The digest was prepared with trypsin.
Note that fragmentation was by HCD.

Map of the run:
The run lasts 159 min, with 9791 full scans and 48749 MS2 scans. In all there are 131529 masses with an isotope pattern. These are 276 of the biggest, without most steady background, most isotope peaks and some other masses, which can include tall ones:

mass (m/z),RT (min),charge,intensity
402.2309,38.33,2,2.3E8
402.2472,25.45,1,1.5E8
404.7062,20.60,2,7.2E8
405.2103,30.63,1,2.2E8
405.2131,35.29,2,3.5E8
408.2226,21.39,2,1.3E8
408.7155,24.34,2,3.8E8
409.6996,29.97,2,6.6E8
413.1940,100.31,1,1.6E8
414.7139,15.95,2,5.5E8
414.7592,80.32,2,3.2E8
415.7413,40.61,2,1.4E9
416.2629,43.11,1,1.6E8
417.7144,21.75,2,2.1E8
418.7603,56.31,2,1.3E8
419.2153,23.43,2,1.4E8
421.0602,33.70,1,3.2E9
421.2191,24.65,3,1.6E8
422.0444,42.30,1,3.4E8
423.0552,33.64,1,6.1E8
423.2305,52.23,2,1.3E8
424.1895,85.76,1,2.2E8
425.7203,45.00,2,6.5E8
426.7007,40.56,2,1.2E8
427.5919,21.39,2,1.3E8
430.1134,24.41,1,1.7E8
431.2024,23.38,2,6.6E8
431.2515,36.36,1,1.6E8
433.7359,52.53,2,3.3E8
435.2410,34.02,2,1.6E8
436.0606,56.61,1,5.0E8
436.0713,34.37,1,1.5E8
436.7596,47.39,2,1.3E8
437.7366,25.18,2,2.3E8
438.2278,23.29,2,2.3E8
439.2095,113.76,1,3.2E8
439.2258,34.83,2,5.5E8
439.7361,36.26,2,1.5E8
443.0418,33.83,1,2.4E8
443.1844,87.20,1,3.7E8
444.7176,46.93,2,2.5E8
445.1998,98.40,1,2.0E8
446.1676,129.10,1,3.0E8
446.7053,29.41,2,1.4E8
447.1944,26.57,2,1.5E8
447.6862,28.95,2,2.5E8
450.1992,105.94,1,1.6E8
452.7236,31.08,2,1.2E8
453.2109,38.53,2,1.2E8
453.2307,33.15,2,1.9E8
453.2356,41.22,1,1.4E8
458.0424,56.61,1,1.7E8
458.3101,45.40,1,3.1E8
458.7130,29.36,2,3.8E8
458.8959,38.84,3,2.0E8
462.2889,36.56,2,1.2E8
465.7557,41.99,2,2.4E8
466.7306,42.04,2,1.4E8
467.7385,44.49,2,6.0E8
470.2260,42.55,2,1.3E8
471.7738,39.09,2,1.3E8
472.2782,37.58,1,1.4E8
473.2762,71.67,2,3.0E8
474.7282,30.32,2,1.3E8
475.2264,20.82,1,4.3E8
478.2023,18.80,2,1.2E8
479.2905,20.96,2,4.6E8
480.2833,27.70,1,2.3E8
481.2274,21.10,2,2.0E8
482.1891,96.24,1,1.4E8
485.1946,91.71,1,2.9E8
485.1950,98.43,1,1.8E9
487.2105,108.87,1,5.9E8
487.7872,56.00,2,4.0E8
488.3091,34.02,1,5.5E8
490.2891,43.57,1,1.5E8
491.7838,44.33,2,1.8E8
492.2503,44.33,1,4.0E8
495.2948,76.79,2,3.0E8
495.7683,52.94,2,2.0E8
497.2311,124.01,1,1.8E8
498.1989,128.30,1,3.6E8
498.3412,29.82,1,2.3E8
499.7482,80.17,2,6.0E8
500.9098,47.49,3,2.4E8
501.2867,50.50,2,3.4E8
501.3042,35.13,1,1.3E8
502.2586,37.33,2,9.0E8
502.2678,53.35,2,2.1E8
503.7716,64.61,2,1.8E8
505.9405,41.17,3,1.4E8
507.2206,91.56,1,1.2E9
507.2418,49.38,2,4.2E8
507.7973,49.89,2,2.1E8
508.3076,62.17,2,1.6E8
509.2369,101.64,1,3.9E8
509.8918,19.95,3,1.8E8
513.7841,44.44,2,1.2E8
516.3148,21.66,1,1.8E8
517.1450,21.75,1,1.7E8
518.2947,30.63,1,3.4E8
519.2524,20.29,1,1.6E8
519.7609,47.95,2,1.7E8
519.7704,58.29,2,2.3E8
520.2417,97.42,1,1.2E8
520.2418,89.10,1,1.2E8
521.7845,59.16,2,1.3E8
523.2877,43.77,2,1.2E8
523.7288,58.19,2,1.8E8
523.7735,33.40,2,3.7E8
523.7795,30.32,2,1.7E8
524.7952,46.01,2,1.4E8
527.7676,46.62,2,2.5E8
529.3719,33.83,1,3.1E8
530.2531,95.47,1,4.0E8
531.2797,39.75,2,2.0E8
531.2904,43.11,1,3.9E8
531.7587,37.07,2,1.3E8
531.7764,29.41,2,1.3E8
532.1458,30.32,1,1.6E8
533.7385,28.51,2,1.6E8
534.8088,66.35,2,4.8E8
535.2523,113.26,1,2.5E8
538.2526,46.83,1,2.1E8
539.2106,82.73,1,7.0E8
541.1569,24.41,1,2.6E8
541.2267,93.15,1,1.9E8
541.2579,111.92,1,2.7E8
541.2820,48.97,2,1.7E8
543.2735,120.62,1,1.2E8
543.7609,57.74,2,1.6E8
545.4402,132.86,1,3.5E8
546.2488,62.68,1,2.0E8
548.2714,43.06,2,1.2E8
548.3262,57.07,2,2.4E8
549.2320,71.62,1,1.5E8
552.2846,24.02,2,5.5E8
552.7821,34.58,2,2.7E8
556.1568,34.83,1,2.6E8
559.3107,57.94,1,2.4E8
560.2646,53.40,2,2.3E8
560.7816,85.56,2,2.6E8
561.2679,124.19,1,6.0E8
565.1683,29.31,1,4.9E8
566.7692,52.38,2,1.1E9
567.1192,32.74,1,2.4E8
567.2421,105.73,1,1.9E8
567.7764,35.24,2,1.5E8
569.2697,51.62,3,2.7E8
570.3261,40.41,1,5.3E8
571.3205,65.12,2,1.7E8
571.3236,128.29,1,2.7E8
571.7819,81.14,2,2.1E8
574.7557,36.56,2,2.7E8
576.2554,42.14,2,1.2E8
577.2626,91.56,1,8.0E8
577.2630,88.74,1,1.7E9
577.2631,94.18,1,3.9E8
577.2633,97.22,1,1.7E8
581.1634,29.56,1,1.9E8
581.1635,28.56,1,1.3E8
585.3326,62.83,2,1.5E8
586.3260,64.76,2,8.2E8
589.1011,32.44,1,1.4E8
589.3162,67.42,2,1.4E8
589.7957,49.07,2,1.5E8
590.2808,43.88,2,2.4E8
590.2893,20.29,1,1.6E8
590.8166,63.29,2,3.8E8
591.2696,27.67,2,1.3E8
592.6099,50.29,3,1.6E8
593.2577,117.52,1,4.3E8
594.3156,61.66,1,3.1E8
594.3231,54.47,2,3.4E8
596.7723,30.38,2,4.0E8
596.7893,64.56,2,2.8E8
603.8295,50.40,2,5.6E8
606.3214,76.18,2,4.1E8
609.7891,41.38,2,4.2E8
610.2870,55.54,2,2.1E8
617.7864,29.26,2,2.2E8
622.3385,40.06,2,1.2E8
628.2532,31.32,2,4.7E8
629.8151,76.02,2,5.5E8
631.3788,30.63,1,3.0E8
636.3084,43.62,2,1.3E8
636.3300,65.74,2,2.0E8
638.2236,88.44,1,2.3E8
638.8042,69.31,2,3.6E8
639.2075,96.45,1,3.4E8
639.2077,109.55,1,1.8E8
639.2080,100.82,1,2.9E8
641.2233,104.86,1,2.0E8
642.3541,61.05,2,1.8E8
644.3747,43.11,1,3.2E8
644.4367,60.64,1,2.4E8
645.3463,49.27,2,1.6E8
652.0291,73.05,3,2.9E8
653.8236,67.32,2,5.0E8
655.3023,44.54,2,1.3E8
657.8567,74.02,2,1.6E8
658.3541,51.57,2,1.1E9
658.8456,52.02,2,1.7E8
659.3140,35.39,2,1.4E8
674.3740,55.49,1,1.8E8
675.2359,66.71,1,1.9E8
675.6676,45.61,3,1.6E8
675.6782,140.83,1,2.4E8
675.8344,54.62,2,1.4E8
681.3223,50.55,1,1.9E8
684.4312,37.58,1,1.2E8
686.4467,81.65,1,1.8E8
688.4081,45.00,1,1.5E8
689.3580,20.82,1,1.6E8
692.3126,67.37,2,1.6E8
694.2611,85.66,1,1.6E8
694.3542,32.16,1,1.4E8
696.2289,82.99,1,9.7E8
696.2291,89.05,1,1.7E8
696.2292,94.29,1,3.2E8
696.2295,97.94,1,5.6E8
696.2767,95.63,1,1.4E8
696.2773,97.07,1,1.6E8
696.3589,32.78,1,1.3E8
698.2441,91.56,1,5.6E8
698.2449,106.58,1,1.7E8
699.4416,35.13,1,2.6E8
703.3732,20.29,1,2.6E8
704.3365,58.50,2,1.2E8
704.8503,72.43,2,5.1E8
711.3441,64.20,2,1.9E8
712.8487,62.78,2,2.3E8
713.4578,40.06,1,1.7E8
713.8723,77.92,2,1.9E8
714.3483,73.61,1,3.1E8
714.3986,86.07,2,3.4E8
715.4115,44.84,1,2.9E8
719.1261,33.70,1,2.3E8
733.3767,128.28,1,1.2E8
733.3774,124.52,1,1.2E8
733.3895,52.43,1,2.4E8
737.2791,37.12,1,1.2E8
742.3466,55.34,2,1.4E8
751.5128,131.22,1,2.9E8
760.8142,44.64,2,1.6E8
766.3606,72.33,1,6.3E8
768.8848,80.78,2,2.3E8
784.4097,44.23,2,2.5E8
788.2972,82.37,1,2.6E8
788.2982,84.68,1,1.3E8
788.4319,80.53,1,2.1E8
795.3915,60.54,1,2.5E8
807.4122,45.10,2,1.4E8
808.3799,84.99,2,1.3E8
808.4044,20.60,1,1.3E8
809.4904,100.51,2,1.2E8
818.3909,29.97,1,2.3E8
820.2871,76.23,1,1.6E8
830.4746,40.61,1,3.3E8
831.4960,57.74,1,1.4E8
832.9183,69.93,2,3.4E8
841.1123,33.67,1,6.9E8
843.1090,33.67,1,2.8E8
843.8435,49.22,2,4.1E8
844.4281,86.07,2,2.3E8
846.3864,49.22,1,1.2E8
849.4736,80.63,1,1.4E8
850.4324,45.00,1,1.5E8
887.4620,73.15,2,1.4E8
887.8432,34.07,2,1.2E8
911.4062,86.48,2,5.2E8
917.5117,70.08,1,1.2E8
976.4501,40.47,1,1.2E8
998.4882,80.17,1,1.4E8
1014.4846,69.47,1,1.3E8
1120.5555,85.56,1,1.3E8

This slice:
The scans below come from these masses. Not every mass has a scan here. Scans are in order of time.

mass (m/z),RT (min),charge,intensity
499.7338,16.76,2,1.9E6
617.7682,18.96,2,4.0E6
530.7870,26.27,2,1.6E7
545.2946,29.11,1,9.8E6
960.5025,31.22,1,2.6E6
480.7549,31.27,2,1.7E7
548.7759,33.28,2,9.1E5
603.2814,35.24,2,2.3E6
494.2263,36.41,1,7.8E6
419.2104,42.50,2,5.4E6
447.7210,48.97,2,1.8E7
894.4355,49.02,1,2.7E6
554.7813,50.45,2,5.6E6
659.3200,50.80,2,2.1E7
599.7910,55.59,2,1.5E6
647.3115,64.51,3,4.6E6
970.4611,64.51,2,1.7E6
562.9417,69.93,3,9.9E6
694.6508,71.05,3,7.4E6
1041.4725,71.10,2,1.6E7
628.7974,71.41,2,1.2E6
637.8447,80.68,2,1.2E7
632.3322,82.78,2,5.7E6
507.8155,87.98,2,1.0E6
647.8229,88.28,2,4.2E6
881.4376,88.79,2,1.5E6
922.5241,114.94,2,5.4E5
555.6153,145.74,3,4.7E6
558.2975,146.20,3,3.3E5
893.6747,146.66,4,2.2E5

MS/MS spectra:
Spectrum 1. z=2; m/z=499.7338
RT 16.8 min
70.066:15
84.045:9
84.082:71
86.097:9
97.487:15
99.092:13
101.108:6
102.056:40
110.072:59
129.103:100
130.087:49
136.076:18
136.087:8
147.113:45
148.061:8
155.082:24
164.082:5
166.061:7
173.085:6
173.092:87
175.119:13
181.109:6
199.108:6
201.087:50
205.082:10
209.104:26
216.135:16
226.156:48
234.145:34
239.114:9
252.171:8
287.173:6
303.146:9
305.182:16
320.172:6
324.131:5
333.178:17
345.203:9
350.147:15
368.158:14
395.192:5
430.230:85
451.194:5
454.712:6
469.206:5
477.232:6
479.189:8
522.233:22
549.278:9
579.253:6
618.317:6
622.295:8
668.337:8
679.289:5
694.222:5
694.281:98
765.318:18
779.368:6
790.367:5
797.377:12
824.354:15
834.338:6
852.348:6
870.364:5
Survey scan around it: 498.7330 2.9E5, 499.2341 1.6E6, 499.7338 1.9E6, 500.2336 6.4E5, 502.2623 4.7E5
Potential peptides:
1. YRSDGDASK: 99%
Fragment ions:
y1 147.113
y2 234.145
y3 305.182
y5 477.232
y7 679.289
b2 320.172
b4 522.233
b5 579.253
b6 694.281
b7 765.318
b8 852.348
y1-H2O 129.103
y1-NH3 130.087
y2-H2O 216.135
y3-H2O 287.173
b2-NH3 303.146
b8-H2O 834.338
a8 824.354
imm K-NH3 84.082
imm K 101.108
imm Y 136.076

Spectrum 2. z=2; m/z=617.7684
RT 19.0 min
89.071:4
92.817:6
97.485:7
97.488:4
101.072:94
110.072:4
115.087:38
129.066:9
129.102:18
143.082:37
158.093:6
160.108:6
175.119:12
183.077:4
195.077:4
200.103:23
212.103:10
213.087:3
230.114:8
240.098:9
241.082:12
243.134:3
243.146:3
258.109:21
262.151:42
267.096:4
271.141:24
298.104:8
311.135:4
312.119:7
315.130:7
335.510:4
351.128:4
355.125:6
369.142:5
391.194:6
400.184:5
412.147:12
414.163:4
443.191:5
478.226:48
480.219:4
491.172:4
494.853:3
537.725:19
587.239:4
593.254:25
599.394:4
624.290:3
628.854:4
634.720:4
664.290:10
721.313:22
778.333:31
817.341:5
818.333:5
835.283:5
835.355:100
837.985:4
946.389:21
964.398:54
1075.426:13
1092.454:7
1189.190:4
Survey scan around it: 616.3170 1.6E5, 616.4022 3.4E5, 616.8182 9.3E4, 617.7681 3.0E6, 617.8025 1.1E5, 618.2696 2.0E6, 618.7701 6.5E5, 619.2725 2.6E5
Potential peptides:
1. AAQEGGGADSESR: 99%
Fragment ions:
y1 175.119
y2 262.151
y3 391.194
y4 478.226
y5 593.254
y6 664.290
y7 721.313
y8 778.333
y9 835.355
y10 964.398
y11 1092.454
b2 143.082
b3 271.141
b4 400.184
y1-NH3 158.093
y9-H2O 817.341
y9-NH3 818.333
y10-H2O 946.389
y11-NH3 1075.426
y11-H2O^2 537.725
a2 115.087
a3 243.146
int(GA) 129.066
int(AQ) 200.103
int(QE-CO) 230.114
int(QE-H2O) 240.098
int(QE) 258.109
int(QEG) 315.130
imm Q 101.072

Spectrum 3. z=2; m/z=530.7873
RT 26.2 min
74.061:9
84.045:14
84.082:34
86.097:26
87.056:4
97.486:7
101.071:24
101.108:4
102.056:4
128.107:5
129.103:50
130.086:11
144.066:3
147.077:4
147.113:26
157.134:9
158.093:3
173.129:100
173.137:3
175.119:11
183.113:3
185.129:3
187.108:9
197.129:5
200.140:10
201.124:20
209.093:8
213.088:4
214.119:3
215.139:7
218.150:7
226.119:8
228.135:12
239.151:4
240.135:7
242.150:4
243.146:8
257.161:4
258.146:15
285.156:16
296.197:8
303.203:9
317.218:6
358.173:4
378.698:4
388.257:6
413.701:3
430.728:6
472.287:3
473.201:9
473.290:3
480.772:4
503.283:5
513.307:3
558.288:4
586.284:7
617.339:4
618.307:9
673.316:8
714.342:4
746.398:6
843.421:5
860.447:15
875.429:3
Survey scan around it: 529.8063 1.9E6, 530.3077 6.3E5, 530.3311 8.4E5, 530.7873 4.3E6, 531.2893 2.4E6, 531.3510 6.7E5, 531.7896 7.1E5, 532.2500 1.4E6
Potential peptides:
1. TVNKDDIQK: 99%
Fragment ions:
y1 147.113
y3 388.257
y4 503.283
y5 618.307
y6 746.398
y7 860.447
y7^2 430.728
b2 201.124
b5 558.288
b6 673.316
y1-H2O 129.103
y1-NH3 130.086
y2-H2O 257.161
y2-NH3 258.146
y7-NH3 843.421
b2-H2O 183.113
a1 74.061
a2 173.129
int(VN) 214.119
int(IQ) 242.150
int(NK) 243.146
int(NKD) 358.173
int(NKDD) 473.201
imm Q-NH3 84.045
imm K-NH3 84.082
imm L/I 86.097
imm N 87.056
imm Q 101.071
imm K 101.108

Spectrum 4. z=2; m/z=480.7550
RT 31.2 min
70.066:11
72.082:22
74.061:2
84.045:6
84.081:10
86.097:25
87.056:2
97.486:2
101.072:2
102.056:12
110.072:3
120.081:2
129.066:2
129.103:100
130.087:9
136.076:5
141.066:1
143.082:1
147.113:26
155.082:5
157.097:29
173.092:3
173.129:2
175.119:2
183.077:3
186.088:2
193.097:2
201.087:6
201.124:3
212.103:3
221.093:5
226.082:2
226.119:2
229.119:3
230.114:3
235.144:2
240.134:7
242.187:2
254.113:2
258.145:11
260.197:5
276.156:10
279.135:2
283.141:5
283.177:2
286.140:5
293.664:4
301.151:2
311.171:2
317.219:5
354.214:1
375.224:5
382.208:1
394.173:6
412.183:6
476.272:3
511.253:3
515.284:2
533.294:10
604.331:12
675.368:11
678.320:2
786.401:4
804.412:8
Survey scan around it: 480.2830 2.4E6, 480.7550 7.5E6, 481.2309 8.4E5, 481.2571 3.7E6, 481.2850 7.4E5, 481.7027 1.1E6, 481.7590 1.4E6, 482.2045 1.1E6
Potential peptides:
1. GVEAAGTVEK: 99%
Fragment ions:
y1 147.113
y2 276.156
y3 375.224
y4 476.272
y5 533.294
y6 604.331
y7 675.368
y8 804.412
b2 157.097
b3 286.140
y1-NH3 130.087
y5-H2O 515.284
y6-H2O^2 293.664
y8-H2O 786.401
a2 129.103
a3 258.145
int(AG-CO) 101.072
int(AG) 129.066
int(AA) 143.082
int(EA-CO) 173.092
int(TV-CO) 173.129
int(EA-H2O) 183.077
int(EA) 201.087
int(TV) 201.124
int(AGT-H2O) 212.103
int(VE) 229.119
int(AGT) 230.114
int(AAGT) 301.151
imm V 72.082
imm T 74.061
imm E-H2O 84.045
imm K-NH3 84.081
imm E 102.056

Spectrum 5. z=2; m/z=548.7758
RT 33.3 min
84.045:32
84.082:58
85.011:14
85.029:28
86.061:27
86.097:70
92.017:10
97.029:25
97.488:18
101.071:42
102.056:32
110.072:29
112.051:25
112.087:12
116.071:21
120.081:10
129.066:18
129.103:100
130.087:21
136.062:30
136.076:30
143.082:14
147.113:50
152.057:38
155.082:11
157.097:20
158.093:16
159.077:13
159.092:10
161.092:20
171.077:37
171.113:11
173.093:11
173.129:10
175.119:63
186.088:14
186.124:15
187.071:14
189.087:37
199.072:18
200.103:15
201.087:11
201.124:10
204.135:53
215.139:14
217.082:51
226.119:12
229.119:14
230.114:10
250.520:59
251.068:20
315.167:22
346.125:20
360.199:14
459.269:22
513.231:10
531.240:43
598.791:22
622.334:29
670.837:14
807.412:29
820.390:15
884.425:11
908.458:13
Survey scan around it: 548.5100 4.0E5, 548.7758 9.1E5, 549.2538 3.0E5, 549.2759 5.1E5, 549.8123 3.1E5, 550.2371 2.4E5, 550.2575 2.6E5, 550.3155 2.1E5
Potential peptides:
1. TSTGQYVANR: 99%
Fragment ions:
y1 175.119
y3 360.199
y4 459.269
y5 622.334
y7 807.412
y8 908.458
b2 189.087
y1-NH3 158.093
b2-H2O 171.077
a2 161.092
imm Q-NH3 84.045
imm Q 101.071
imm R-NH3 112.087
imm Y 136.076

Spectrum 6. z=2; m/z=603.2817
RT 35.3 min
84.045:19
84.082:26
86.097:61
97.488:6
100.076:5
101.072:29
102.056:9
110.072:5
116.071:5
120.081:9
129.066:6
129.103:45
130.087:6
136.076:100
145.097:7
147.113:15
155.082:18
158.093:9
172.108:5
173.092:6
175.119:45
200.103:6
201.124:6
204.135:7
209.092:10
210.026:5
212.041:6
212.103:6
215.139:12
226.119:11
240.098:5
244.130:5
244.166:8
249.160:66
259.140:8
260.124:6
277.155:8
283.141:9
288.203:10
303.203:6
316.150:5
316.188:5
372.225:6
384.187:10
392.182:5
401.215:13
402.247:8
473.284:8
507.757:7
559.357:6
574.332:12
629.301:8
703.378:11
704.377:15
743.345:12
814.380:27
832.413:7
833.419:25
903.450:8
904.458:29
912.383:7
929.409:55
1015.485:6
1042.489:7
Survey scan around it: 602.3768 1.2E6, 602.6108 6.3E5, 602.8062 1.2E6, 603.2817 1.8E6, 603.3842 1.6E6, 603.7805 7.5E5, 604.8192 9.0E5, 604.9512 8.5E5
Potential peptides:
1. YIDANNNPER: 99%
Fragment ions:
y1 175.119
y3 401.215
y5 629.301
y6 743.345
y7 814.380
y8 929.409
y9 1042.489
b2 277.155
b3 392.182
y1-NH3 158.093
y3-NH3 384.187
y8-NH3 912.383
a2 249.160
int(NP) 212.103
imm E-H2O 84.045
imm L/I 86.097
imm E 102.056
imm Y 136.076

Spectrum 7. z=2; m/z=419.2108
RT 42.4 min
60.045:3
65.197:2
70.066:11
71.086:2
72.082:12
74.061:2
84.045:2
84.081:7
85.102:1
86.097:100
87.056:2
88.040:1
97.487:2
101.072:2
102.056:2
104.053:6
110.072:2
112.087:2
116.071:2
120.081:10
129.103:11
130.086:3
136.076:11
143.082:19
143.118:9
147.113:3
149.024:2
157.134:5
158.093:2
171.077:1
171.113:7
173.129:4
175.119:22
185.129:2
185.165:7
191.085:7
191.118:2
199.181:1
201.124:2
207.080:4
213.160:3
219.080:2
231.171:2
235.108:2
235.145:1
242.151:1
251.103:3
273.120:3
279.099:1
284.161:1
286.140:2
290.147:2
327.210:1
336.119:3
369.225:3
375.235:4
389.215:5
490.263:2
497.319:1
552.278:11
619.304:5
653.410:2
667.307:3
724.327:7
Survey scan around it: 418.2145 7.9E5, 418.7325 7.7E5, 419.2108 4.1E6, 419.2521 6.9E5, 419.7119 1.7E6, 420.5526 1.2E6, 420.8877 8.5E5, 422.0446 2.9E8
Potential peptides:
1. LGDYVDR: 99%
Fragment ions:
y1 175.119
y2 290.147
y3 389.215
y4 552.278
y5 667.307
y6 724.327
b2 171.113
b3 286.140
y1-NH3 158.093
y2-NH3 273.120
a2 143.118
int(DY-CO) 251.103
int(DY) 279.099
int(GDY) 336.119
imm V 72.082
imm L/I 86.097
imm D 88.040
imm R-NH3 112.087
imm Y 136.076

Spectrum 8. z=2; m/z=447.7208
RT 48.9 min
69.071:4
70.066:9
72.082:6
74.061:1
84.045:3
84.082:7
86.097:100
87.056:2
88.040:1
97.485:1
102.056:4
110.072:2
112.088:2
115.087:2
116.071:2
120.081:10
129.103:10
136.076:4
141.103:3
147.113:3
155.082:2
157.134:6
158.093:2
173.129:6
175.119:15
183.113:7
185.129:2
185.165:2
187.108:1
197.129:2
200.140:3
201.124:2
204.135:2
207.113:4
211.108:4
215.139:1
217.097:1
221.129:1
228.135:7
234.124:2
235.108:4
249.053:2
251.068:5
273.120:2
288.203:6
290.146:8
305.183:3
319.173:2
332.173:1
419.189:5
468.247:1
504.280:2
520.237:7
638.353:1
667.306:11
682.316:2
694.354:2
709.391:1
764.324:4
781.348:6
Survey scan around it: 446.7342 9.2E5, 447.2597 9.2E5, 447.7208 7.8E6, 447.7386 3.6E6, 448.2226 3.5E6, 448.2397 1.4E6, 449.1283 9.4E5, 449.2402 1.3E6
Potential peptides:
1. INFTEDR: 95%
Fragment ions:
y1 175.119
y2 290.146
y3 419.189
y4 520.237
y5 667.306
y6 781.348
b2 228.135
y1-NH3 158.093
y2-NH3 273.120
y6-NH3 764.324
b2-NH3 211.108
a2 200.140
imm T 74.061
imm E-H2O 84.045
imm L/I 86.097
imm N 87.056
imm D 88.040
imm E 102.056
imm R-NH3 112.088
imm F 120.081

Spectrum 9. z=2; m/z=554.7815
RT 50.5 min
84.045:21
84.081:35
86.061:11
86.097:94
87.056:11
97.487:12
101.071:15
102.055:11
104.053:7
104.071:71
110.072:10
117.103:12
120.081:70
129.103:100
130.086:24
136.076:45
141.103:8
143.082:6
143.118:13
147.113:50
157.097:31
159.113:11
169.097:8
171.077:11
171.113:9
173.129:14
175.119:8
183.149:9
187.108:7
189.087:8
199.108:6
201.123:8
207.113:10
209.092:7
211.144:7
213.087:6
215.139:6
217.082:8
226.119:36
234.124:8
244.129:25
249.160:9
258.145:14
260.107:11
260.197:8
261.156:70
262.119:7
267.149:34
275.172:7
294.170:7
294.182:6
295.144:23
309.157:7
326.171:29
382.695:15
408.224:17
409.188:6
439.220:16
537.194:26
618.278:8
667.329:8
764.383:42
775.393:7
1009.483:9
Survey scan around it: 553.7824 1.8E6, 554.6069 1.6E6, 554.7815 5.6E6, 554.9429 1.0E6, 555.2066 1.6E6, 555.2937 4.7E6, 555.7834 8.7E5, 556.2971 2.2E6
Potential peptides:
1. VGSTPLDYEK: 99%
Fragment ions:
y1 147.113
y3 439.220
y5 667.329
y6 764.383
y6^2 382.695
y9 1009.483
b2 157.097
b3 244.129
y1-NH3 130.086
y2-H2O 258.145
b3-H2O 226.119
a2 129.103
int(ST-H2O) 171.077
int(TP-CO) 171.113
int(PL-CO) 183.149
int(ST) 189.087
int(TP) 199.108
int(PL) 211.144
int(PLD) 326.171
int(PLDYE) 618.278
imm E-H2O 84.045
imm K-NH3 84.081
imm L/I 86.097
imm E 102.055
imm Y 136.076

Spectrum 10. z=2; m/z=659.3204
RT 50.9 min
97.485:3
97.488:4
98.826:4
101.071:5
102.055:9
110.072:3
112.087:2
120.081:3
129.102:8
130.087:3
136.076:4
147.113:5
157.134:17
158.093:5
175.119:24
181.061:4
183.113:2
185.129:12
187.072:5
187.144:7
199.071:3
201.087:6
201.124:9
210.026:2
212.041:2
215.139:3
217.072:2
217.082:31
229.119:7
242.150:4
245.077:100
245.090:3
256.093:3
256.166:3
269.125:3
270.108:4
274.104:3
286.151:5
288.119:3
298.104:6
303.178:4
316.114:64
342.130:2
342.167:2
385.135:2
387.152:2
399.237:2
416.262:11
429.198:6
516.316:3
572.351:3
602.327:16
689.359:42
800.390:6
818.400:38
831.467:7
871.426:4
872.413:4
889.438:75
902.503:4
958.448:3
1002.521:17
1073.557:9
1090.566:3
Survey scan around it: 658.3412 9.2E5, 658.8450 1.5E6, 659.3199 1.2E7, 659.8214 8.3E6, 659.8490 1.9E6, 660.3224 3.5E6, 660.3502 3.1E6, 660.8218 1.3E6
Potential peptides: no reliable match

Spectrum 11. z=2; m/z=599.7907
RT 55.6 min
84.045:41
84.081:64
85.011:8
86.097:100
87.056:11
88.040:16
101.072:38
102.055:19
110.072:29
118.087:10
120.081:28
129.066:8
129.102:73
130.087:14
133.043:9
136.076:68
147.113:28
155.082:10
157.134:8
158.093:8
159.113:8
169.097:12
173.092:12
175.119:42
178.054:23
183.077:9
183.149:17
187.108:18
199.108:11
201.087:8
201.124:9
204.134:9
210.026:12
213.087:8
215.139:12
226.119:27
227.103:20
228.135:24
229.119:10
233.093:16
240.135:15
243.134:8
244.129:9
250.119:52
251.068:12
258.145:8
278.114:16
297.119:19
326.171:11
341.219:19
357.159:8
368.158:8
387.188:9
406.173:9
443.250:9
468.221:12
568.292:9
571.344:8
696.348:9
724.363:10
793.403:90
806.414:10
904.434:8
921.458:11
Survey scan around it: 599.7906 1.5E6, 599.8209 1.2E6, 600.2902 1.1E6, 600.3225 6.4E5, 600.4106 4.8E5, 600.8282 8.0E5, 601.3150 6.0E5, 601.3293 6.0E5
Potential peptides:
1. NYQPQMYVR: 99%
Fragment ions:
y1 175.119
y4 568.292
y5 696.348
y6 793.403
y7 921.458
b2 278.114
b3 406.173
y1-NH3 158.093
y7-NH3 904.434
a1 87.056
a2 250.119
int(PQM) 357.159
imm Q-NH3 84.045
imm Q 101.072
imm Y 136.076

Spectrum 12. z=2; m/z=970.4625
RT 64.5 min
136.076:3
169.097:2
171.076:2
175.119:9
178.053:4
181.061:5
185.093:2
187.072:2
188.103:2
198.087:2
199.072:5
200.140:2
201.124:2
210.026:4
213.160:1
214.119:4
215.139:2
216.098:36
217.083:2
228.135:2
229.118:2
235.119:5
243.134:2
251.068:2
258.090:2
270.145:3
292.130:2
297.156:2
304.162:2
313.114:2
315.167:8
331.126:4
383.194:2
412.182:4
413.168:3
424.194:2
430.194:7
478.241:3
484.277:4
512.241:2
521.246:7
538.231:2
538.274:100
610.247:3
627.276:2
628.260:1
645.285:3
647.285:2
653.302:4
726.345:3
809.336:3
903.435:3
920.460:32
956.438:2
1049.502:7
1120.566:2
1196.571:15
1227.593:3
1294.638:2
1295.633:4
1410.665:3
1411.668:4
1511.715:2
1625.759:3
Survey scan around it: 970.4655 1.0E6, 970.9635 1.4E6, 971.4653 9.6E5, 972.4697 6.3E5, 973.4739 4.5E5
Potential peptides:
1. SQVNTDVFEPAVDPHER: 99%
Fragment ions:
y1 175.119
y2 304.162
y4 538.274
y5 653.302
y8 920.460
y9 1049.502
y10 1196.571
y11 1295.633
y12 1410.665
y13 1511.715
y14 1625.759
b2 216.098
b3 315.167
b6 645.285
y3-NH3 424.194
y4-NH3 521.246
y8-NH3 903.435
b2-H2O 198.087
b2-NH3 199.072
b3-H2O 297.156
b4-NH3 412.182
b6-H2O 627.276
b6-NH3 628.260
b7-H2O 726.345
a2 188.103
int(PA) 169.097
int(QV-CO) 200.140
int(VN) 214.119
int(TD) 217.083
int(QV) 228.135
int(PH) 235.119
int(NTD-H2O) 313.114
int(NTD) 331.126
int(PAVD) 383.194
int(VNTD) 430.194
y12+i 1411.668

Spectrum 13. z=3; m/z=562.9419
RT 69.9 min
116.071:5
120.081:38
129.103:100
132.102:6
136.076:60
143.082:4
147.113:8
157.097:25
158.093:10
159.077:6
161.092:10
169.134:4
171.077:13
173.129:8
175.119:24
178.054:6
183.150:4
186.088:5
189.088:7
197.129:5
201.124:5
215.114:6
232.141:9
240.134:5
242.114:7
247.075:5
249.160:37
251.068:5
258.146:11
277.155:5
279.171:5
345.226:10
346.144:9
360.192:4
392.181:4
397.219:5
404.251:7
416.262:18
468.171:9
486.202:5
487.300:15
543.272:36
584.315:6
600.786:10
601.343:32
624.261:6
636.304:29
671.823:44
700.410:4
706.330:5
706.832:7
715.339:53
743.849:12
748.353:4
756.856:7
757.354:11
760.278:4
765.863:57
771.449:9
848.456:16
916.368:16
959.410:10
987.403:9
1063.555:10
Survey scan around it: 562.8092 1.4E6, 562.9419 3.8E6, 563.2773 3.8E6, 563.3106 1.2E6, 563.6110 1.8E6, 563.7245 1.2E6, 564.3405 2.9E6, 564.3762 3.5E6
Potential peptides:
1. GVTSAADYEAVNAALGR, carrying a sodium ion in place of a proton (+21.982 Da) at an undetermined site: 45%
2. GVTSAADYEAVNAAIGR + a sodium ion in place of a proton (+21.982 Da) (site open): 45%
The I/L forms fit the peaks equally well.
Fragment ions for the first candidate:
y1 175.119
y2 232.141
y3 345.226
y4 416.262
y5 487.300
y6 601.343
y7 700.410
y8 771.449
y10 1063.555
y11^2 600.786
y12^2 636.304
y13^2 671.823
y14^2 715.339
y15^2 765.863
b2 157.097
b3 258.146
b7 624.261
b9 916.368
b10 987.403
y1-NH3 158.093
y2-NH3 215.114
y6-NH3 584.315
y14-H2O^2 706.330
y14-NH3^2 706.832
y15-H2O^2 756.856
y15-NH3^2 757.354
b3-H2O 240.134
a2 129.103
a10 959.410
int(AA) 143.082
int(SA) 159.077
int(TS-CO) 161.092
int(TS-H2O) 171.077
int(VT-CO) 173.129
int(NA) 186.088
int(TS) 189.088
int(VT) 201.124
imm Y 136.076

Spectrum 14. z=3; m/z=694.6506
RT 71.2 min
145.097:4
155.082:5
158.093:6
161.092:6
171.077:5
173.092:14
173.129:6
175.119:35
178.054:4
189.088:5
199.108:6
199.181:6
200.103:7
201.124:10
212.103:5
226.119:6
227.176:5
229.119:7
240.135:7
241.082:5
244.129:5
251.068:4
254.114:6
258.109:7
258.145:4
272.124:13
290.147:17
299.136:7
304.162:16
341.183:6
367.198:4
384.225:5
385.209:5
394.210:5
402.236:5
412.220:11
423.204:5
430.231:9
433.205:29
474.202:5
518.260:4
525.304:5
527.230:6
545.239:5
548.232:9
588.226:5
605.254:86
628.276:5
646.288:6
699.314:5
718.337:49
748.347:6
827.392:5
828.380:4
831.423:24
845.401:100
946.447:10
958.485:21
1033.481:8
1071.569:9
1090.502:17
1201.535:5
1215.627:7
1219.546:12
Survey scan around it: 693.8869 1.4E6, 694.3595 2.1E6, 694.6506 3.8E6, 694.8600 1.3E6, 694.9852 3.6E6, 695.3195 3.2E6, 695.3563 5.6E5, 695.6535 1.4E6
Potential peptides:
1. TSTMAATAQEGSDLLGDEER: 99%
Fragment ions:
y1 175.119
y2 304.162
y3 433.205
y4 548.232
y5 605.254
y6 718.337
y7 831.423
y8 946.447
y9 1033.481
y10 1090.502
y11 1219.546
b2 189.088
y1-NH3 158.093
y5-NH3 588.226
y11-H2O 1201.535
b2-H2O 171.077
b3-H2O 272.124
b5-H2O 474.202
b6-H2O 545.239
b7-H2O 646.288
a2 161.092
int(AT-CO) 145.097
int(AT-H2O) 155.082
int(AT) 173.092
int(LL-CO) 199.181
int(AQ) 200.103
int(DL-CO) 201.124
int(AAT-H2O) 226.119
int(LL) 227.176
int(DL) 229.119
int(AAT) 244.129
int(QE) 258.109

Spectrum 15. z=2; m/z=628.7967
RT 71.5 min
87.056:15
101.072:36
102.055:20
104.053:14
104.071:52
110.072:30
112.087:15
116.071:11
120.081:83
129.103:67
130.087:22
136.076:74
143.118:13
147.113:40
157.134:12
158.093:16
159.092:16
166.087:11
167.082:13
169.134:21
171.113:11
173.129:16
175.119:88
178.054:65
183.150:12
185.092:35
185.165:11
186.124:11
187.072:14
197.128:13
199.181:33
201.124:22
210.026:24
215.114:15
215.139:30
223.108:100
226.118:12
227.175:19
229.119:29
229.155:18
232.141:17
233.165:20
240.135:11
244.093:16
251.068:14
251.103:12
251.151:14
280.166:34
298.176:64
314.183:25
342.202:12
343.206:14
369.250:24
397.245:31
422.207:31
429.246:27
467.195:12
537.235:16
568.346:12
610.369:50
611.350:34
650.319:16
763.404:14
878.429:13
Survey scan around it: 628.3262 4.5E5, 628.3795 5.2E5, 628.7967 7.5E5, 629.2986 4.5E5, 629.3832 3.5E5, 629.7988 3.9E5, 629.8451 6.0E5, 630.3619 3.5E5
Potential peptides:
1. SYQDLLDSGMK: 98%
Fragment ions:
y1 147.113
y4 422.207
y5 537.235
y6 650.319
y7 763.404
y8 878.429
b2 251.103
y1-H2O 129.103
y1-NH3 130.087
a2 223.108
int(DLL) 342.202
imm Q 101.072
imm M 104.053
imm Y 136.076

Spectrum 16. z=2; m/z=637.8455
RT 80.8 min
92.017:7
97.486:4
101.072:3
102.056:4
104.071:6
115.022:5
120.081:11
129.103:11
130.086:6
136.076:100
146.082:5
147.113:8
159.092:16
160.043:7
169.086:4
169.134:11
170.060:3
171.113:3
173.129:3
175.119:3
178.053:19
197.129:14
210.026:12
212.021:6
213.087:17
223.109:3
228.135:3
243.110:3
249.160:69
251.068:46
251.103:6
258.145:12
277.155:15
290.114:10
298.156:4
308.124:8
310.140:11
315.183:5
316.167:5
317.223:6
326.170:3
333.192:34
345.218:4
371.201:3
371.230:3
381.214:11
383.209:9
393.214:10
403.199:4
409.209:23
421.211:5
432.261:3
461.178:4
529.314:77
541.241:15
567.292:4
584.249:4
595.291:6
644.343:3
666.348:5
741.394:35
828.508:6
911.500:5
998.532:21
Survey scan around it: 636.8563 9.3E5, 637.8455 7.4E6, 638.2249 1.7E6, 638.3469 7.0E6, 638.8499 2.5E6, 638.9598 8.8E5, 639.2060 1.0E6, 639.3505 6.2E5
Potential peptides:
1. IYSGLPDPVWK: 99%
Fragment ions:
y1 147.113
y2 333.192
y3 432.261
y4 529.314
y5 644.343
y6 741.394
y6^2 371.201
y8 911.500
y9 998.532
b2 277.155
b4 421.211
y1-H2O 129.103
y1-NH3 130.086
y2-H2O 315.183
y2-NH3 316.167
b4-H2O 403.199
a2 249.160
a4 393.214
int(PV-CO) 169.134
int(GL) 171.113
int(PV) 197.129
int(PD) 213.087
int(YS-CO) 223.109
int(YS) 251.103
int(SGL) 258.145
int(YSG-H2O) 290.114
int(YSG) 308.124
int(PDP) 310.140
int(LPD) 326.170
int(PVW) 383.209
int(PDPV) 409.209
int(PDPVW) 595.291
imm Y 136.076
imm W 159.092

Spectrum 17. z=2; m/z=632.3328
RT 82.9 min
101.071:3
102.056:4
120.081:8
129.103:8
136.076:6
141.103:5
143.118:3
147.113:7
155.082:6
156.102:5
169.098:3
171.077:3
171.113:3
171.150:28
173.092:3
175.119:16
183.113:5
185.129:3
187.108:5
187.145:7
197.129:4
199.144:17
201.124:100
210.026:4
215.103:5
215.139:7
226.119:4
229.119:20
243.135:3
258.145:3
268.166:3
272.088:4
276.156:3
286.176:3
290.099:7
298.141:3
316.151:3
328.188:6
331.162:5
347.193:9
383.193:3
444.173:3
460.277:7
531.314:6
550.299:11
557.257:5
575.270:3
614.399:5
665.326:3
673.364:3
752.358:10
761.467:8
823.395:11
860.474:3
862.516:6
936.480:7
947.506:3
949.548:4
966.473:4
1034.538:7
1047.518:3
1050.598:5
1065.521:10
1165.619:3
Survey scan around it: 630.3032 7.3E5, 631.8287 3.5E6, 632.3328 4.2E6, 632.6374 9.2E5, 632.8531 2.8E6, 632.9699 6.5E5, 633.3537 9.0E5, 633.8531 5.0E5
Potential peptides:
1. VVELASDFLDR: 99%
Fragment ions:
y1 175.119
y4 550.299
y5 665.326
y6 752.358
y7 823.395
y8 936.480
y9 1065.521
b2 199.144
b3 328.188
y9-H2O 1047.518
a2 171.150
imm E 102.056
imm F 120.081

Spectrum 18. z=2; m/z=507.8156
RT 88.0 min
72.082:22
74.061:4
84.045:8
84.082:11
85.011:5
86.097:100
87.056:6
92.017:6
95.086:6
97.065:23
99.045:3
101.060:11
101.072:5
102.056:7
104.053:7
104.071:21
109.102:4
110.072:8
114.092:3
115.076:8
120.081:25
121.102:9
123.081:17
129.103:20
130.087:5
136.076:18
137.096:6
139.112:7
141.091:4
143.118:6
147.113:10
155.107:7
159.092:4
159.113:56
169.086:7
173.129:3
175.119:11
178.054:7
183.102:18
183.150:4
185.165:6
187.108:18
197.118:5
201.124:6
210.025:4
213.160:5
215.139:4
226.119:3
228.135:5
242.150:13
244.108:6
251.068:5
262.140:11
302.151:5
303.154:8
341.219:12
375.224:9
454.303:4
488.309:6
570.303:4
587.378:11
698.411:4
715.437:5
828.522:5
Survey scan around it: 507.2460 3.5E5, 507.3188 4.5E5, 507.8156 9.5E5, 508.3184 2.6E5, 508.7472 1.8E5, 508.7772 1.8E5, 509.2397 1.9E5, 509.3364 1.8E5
Potential peptides:
1. SVIQVLIDK: 99%
Fragment ions:
y1 147.113
y2 262.140
y3 375.224
y4 488.309
y5 587.378
y6 715.437
y7 828.522
b2 187.108
y1-H2O 129.103
y1-NH3 130.087
y6-NH3 698.411
a2 159.113
int(VIQ) 341.219
int(IQVL) 454.303
imm V 72.082
imm Q-NH3 84.045
imm K-NH3 84.082
imm L/I 86.097
imm Q 101.072

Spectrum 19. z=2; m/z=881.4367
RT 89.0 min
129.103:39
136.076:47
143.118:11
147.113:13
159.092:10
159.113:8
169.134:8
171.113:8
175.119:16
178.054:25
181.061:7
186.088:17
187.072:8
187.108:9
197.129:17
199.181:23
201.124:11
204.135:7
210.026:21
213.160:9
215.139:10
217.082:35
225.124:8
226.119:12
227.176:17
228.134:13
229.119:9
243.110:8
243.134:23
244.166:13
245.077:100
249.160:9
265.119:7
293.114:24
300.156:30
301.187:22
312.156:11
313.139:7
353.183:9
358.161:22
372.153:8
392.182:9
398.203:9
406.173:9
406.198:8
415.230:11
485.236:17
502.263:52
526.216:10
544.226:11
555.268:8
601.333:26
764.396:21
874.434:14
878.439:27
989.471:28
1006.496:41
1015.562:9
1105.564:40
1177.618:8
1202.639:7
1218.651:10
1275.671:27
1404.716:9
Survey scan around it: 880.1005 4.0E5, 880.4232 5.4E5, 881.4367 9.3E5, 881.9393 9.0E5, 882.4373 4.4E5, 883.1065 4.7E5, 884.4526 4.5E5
Potential peptides:
1. DELEGLVQNYVSNGPK: 99%
Fragment ions:
y1 147.113
y2 244.166
y3 301.187
y4 415.230
y5 502.263
y6 601.333
y7 764.396
y8 878.439
y9 1006.496
y10 1105.564
y11 1218.651
y12 1275.671
y13 1404.716
b2 245.077
b3 358.161
b5 544.226
y1-H2O 129.103
y4-NH3 398.203
y5-NH3 485.236
y9-NH3 989.471
b5-H2O 526.216
a2 217.082
int(GL-CO) 143.118
int(VS-CO) 159.113
int(GL) 171.113
int(EG) 187.072
int(VS) 187.108
int(LV) 213.160
int(EL-CO) 215.139
int(EL-H2O) 225.124
int(VQ) 228.134
int(QN) 243.110
int(EL) 243.134
int(LEG) 300.156
int(QNY) 406.173
imm Y 136.076

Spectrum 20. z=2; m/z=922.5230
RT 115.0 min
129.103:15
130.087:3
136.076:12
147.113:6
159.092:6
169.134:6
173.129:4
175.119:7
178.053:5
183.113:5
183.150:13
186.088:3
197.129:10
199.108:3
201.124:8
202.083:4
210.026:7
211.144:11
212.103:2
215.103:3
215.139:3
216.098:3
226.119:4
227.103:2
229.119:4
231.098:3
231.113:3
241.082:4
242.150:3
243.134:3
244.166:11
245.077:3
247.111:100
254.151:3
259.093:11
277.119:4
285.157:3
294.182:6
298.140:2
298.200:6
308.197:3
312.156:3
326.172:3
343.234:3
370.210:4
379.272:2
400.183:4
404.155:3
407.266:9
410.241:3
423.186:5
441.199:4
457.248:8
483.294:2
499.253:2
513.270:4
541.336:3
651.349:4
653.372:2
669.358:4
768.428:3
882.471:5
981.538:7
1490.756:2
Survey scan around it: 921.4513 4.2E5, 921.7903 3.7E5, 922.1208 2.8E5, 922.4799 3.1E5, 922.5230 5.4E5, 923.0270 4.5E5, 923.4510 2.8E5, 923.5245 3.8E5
Potential peptides:
1. VDVGQIGVNVPIPVPLPM: 99%
Fragment ions:
y2 247.111
y4 457.248
y6 653.372
b2 215.103
b5 499.253
b7 669.358
b8 768.428
b9 882.471
b10 981.538
b7-H2O 651.349
int(VGQ) 285.157
int(PVP) 294.182
int(PIP) 308.197
int(GVNV) 370.210
int(DVGQ) 400.183
int(VPIP) 407.266
int(VNVP) 410.241

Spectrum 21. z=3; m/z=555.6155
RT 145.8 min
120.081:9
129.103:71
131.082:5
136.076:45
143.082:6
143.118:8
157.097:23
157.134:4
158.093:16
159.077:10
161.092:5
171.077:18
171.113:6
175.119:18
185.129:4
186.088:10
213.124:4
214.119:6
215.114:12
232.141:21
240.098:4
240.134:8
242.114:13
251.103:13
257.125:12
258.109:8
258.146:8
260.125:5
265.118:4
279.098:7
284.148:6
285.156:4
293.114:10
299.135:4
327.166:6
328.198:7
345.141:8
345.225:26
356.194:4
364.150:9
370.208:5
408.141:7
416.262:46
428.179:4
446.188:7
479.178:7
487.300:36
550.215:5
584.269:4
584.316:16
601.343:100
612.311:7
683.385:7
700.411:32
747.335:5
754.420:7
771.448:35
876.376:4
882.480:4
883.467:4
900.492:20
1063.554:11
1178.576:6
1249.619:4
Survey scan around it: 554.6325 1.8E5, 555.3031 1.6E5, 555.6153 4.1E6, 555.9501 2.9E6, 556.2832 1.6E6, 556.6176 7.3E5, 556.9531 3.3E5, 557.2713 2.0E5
Potential peptides:
1. GVTSAADYEAVNAALGR: 50%
2. GVTSAADYEAVNAAIGR: 50%
The I/L forms fit the peaks equally well.
Fragment ions for the first candidate:
y1 175.119
y2 232.141
y3 345.225
y4 416.262
y5 487.300
y6 601.343
y7 700.411
y8 771.448
y9 900.492
y10 1063.554
y11 1178.576
y12 1249.619
b2 157.097
b3 258.146
y1-NH3 158.093
y2-NH3 215.114
y3-NH3 328.198
y6-NH3 584.316
y7-NH3 683.385
y8-NH3 754.420
y9-H2O 882.480
y9-NH3 883.467
b3-H2O 240.134
b4-H2O 327.166
b7-H2O 584.269
b8-H2O 747.335
b9-H2O 876.376
a2 129.103
int(SA-CO) 131.082
int(AA) 143.082
int(AV-CO) 143.118
int(AL-CO) 157.134
int(SA) 159.077
int(AV) 171.113
int(AL) 185.129
int(NA) 186.088
int(VN) 214.119
int(TSA-H2O) 242.114
int(DY-CO) 251.103
int(NAA) 257.125
int(AAD) 258.109
int(TSA) 260.125
int(YE-CO) 265.118
int(DY) 279.098
int(AVN) 285.156
int(YE) 293.114
int(SAAD) 345.141
int(AVNA) 356.194
int(YEA) 364.150
int(NAAL) 370.208
int(DYE) 408.141
int(ADYE) 479.178
imm Y 136.076

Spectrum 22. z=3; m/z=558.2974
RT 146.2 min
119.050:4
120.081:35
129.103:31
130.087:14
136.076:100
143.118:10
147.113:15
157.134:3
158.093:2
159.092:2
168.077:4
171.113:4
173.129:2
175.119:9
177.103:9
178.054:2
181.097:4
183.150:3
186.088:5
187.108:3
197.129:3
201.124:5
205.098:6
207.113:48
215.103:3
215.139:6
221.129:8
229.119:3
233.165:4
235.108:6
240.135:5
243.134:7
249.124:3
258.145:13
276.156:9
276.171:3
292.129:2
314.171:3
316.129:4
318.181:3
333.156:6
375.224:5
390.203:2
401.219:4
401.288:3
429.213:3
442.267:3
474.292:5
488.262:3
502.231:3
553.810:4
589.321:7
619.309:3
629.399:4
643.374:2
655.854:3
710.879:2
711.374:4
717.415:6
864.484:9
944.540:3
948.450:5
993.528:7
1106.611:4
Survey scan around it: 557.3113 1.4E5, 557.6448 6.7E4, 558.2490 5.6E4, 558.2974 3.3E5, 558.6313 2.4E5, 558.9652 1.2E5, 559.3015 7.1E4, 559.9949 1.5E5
Potential peptides:
1. AYQGFLEFKDVVEK: 90%
Fragment ions:
y1 147.113
y2 276.156
y3 375.224
y4 474.292
y5 589.321
y6 717.415
y7 864.484
y8 993.528
y9 1106.611
y9^2 553.810
y11^2 655.854
b2 235.108
y1-H2O 129.103
y1-NH3 130.087
y2-H2O 258.145
y8-H2O^2 488.262
y12-H2O^2 710.879
y12-NH3^2 711.374
a2 207.113
int(QG-CO) 158.093
int(GF-CO) 177.103
int(QG) 186.088
int(DV-CO) 187.108
int(VE-CO) 201.124
int(GF) 205.098
int(DV) 215.103
int(LE-CO) 215.139
int(VE) 229.119
int(LE) 243.134
int(FK) 276.171
int(YQ) 292.129
int(DVV) 314.171
int(GFL) 318.181
int(QGF) 333.156
int(FLE) 390.203
int(KDVV) 442.267
imm F 120.081
imm Y 136.076

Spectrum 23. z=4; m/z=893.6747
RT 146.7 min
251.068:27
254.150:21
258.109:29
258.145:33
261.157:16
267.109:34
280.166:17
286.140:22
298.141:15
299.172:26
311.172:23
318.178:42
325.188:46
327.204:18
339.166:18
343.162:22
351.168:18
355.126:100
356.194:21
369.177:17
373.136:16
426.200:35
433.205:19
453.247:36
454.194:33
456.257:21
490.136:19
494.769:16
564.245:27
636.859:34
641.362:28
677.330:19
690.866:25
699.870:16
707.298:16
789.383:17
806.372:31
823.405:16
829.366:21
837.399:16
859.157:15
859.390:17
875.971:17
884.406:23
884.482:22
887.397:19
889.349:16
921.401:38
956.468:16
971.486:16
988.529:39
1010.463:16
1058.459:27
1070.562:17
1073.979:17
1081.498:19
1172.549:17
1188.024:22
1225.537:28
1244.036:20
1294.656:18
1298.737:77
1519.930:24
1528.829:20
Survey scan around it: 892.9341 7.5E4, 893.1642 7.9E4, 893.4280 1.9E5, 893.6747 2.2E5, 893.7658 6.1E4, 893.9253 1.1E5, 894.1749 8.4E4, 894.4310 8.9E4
Potential peptides:
1. EQDVQQLNIKNNMLEDEKNDLHDELMDGNK with an M+2 precursor: 70%
2. EQDVQQLNIKNNMLEDEKN(+0.98)DLHDELMDGNK with an M+1 precursor: 10%
A deamidated peptide is hard to tell from a heavier isotope of the unmodified one.
Fragment ions for the first candidate:
y2 261.157
y3 318.178
y4 433.205
y5 564.245
y6 677.330
y6^2 339.166
y7 806.372
y8 921.401
y9 1058.459
b2 258.109
b3 373.136
b3-H2O 355.126
b4-H2O 454.194
int(QDV) 343.162
int(VQQ) 356.194

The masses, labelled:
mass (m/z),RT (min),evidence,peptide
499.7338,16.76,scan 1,YRSDGDASK
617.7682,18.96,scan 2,AAQEGGGADSESR
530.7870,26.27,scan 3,TVNKDDIQK
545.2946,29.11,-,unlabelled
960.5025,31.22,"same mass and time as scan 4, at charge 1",GVEAAGTVEK
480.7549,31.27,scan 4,GVEAAGTVEK
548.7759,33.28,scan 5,TSTGQYVANR
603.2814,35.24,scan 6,YIDANNNPER
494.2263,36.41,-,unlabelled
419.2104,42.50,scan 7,LGDYVDR
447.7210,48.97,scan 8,INFTEDR
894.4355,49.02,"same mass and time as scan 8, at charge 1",INFTEDR
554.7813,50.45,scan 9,VGSTPLDYEK
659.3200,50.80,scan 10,unlabelled
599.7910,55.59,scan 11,NYQPQMYVR
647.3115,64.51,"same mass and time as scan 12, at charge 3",SQVNTDVFEPAVDPHER
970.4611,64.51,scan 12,SQVNTDVFEPAVDPHER
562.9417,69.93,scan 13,"GVTSAADYEAVNAALGR and a sodium ion in place of a proton (+21.982 Da), position not fixed by the fragments (I or L uncertain)"
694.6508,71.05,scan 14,TSTMAATAQEGSDLLGDEER
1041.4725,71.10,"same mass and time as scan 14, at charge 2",TSTMAATAQEGSDLLGDEER
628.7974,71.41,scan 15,SYQDLLDSGMK
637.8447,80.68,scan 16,IYSGLPDPVWK
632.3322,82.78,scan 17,VVELASDFLDR
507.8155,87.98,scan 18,SVIQVLIDK
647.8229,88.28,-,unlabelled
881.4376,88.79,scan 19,DELEGLVQNYVSNGPK
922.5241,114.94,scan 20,VDVGQIGVNVPIPVPLPM
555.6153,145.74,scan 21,GVTSAADYEAVNAALGR (I or L uncertain)
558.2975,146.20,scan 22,AYQGFLEFKDVVEK
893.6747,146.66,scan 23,EQDVQQLNIKNNMLEDEKNDLHDELMDGNK with an M+2 precursor (uncertain)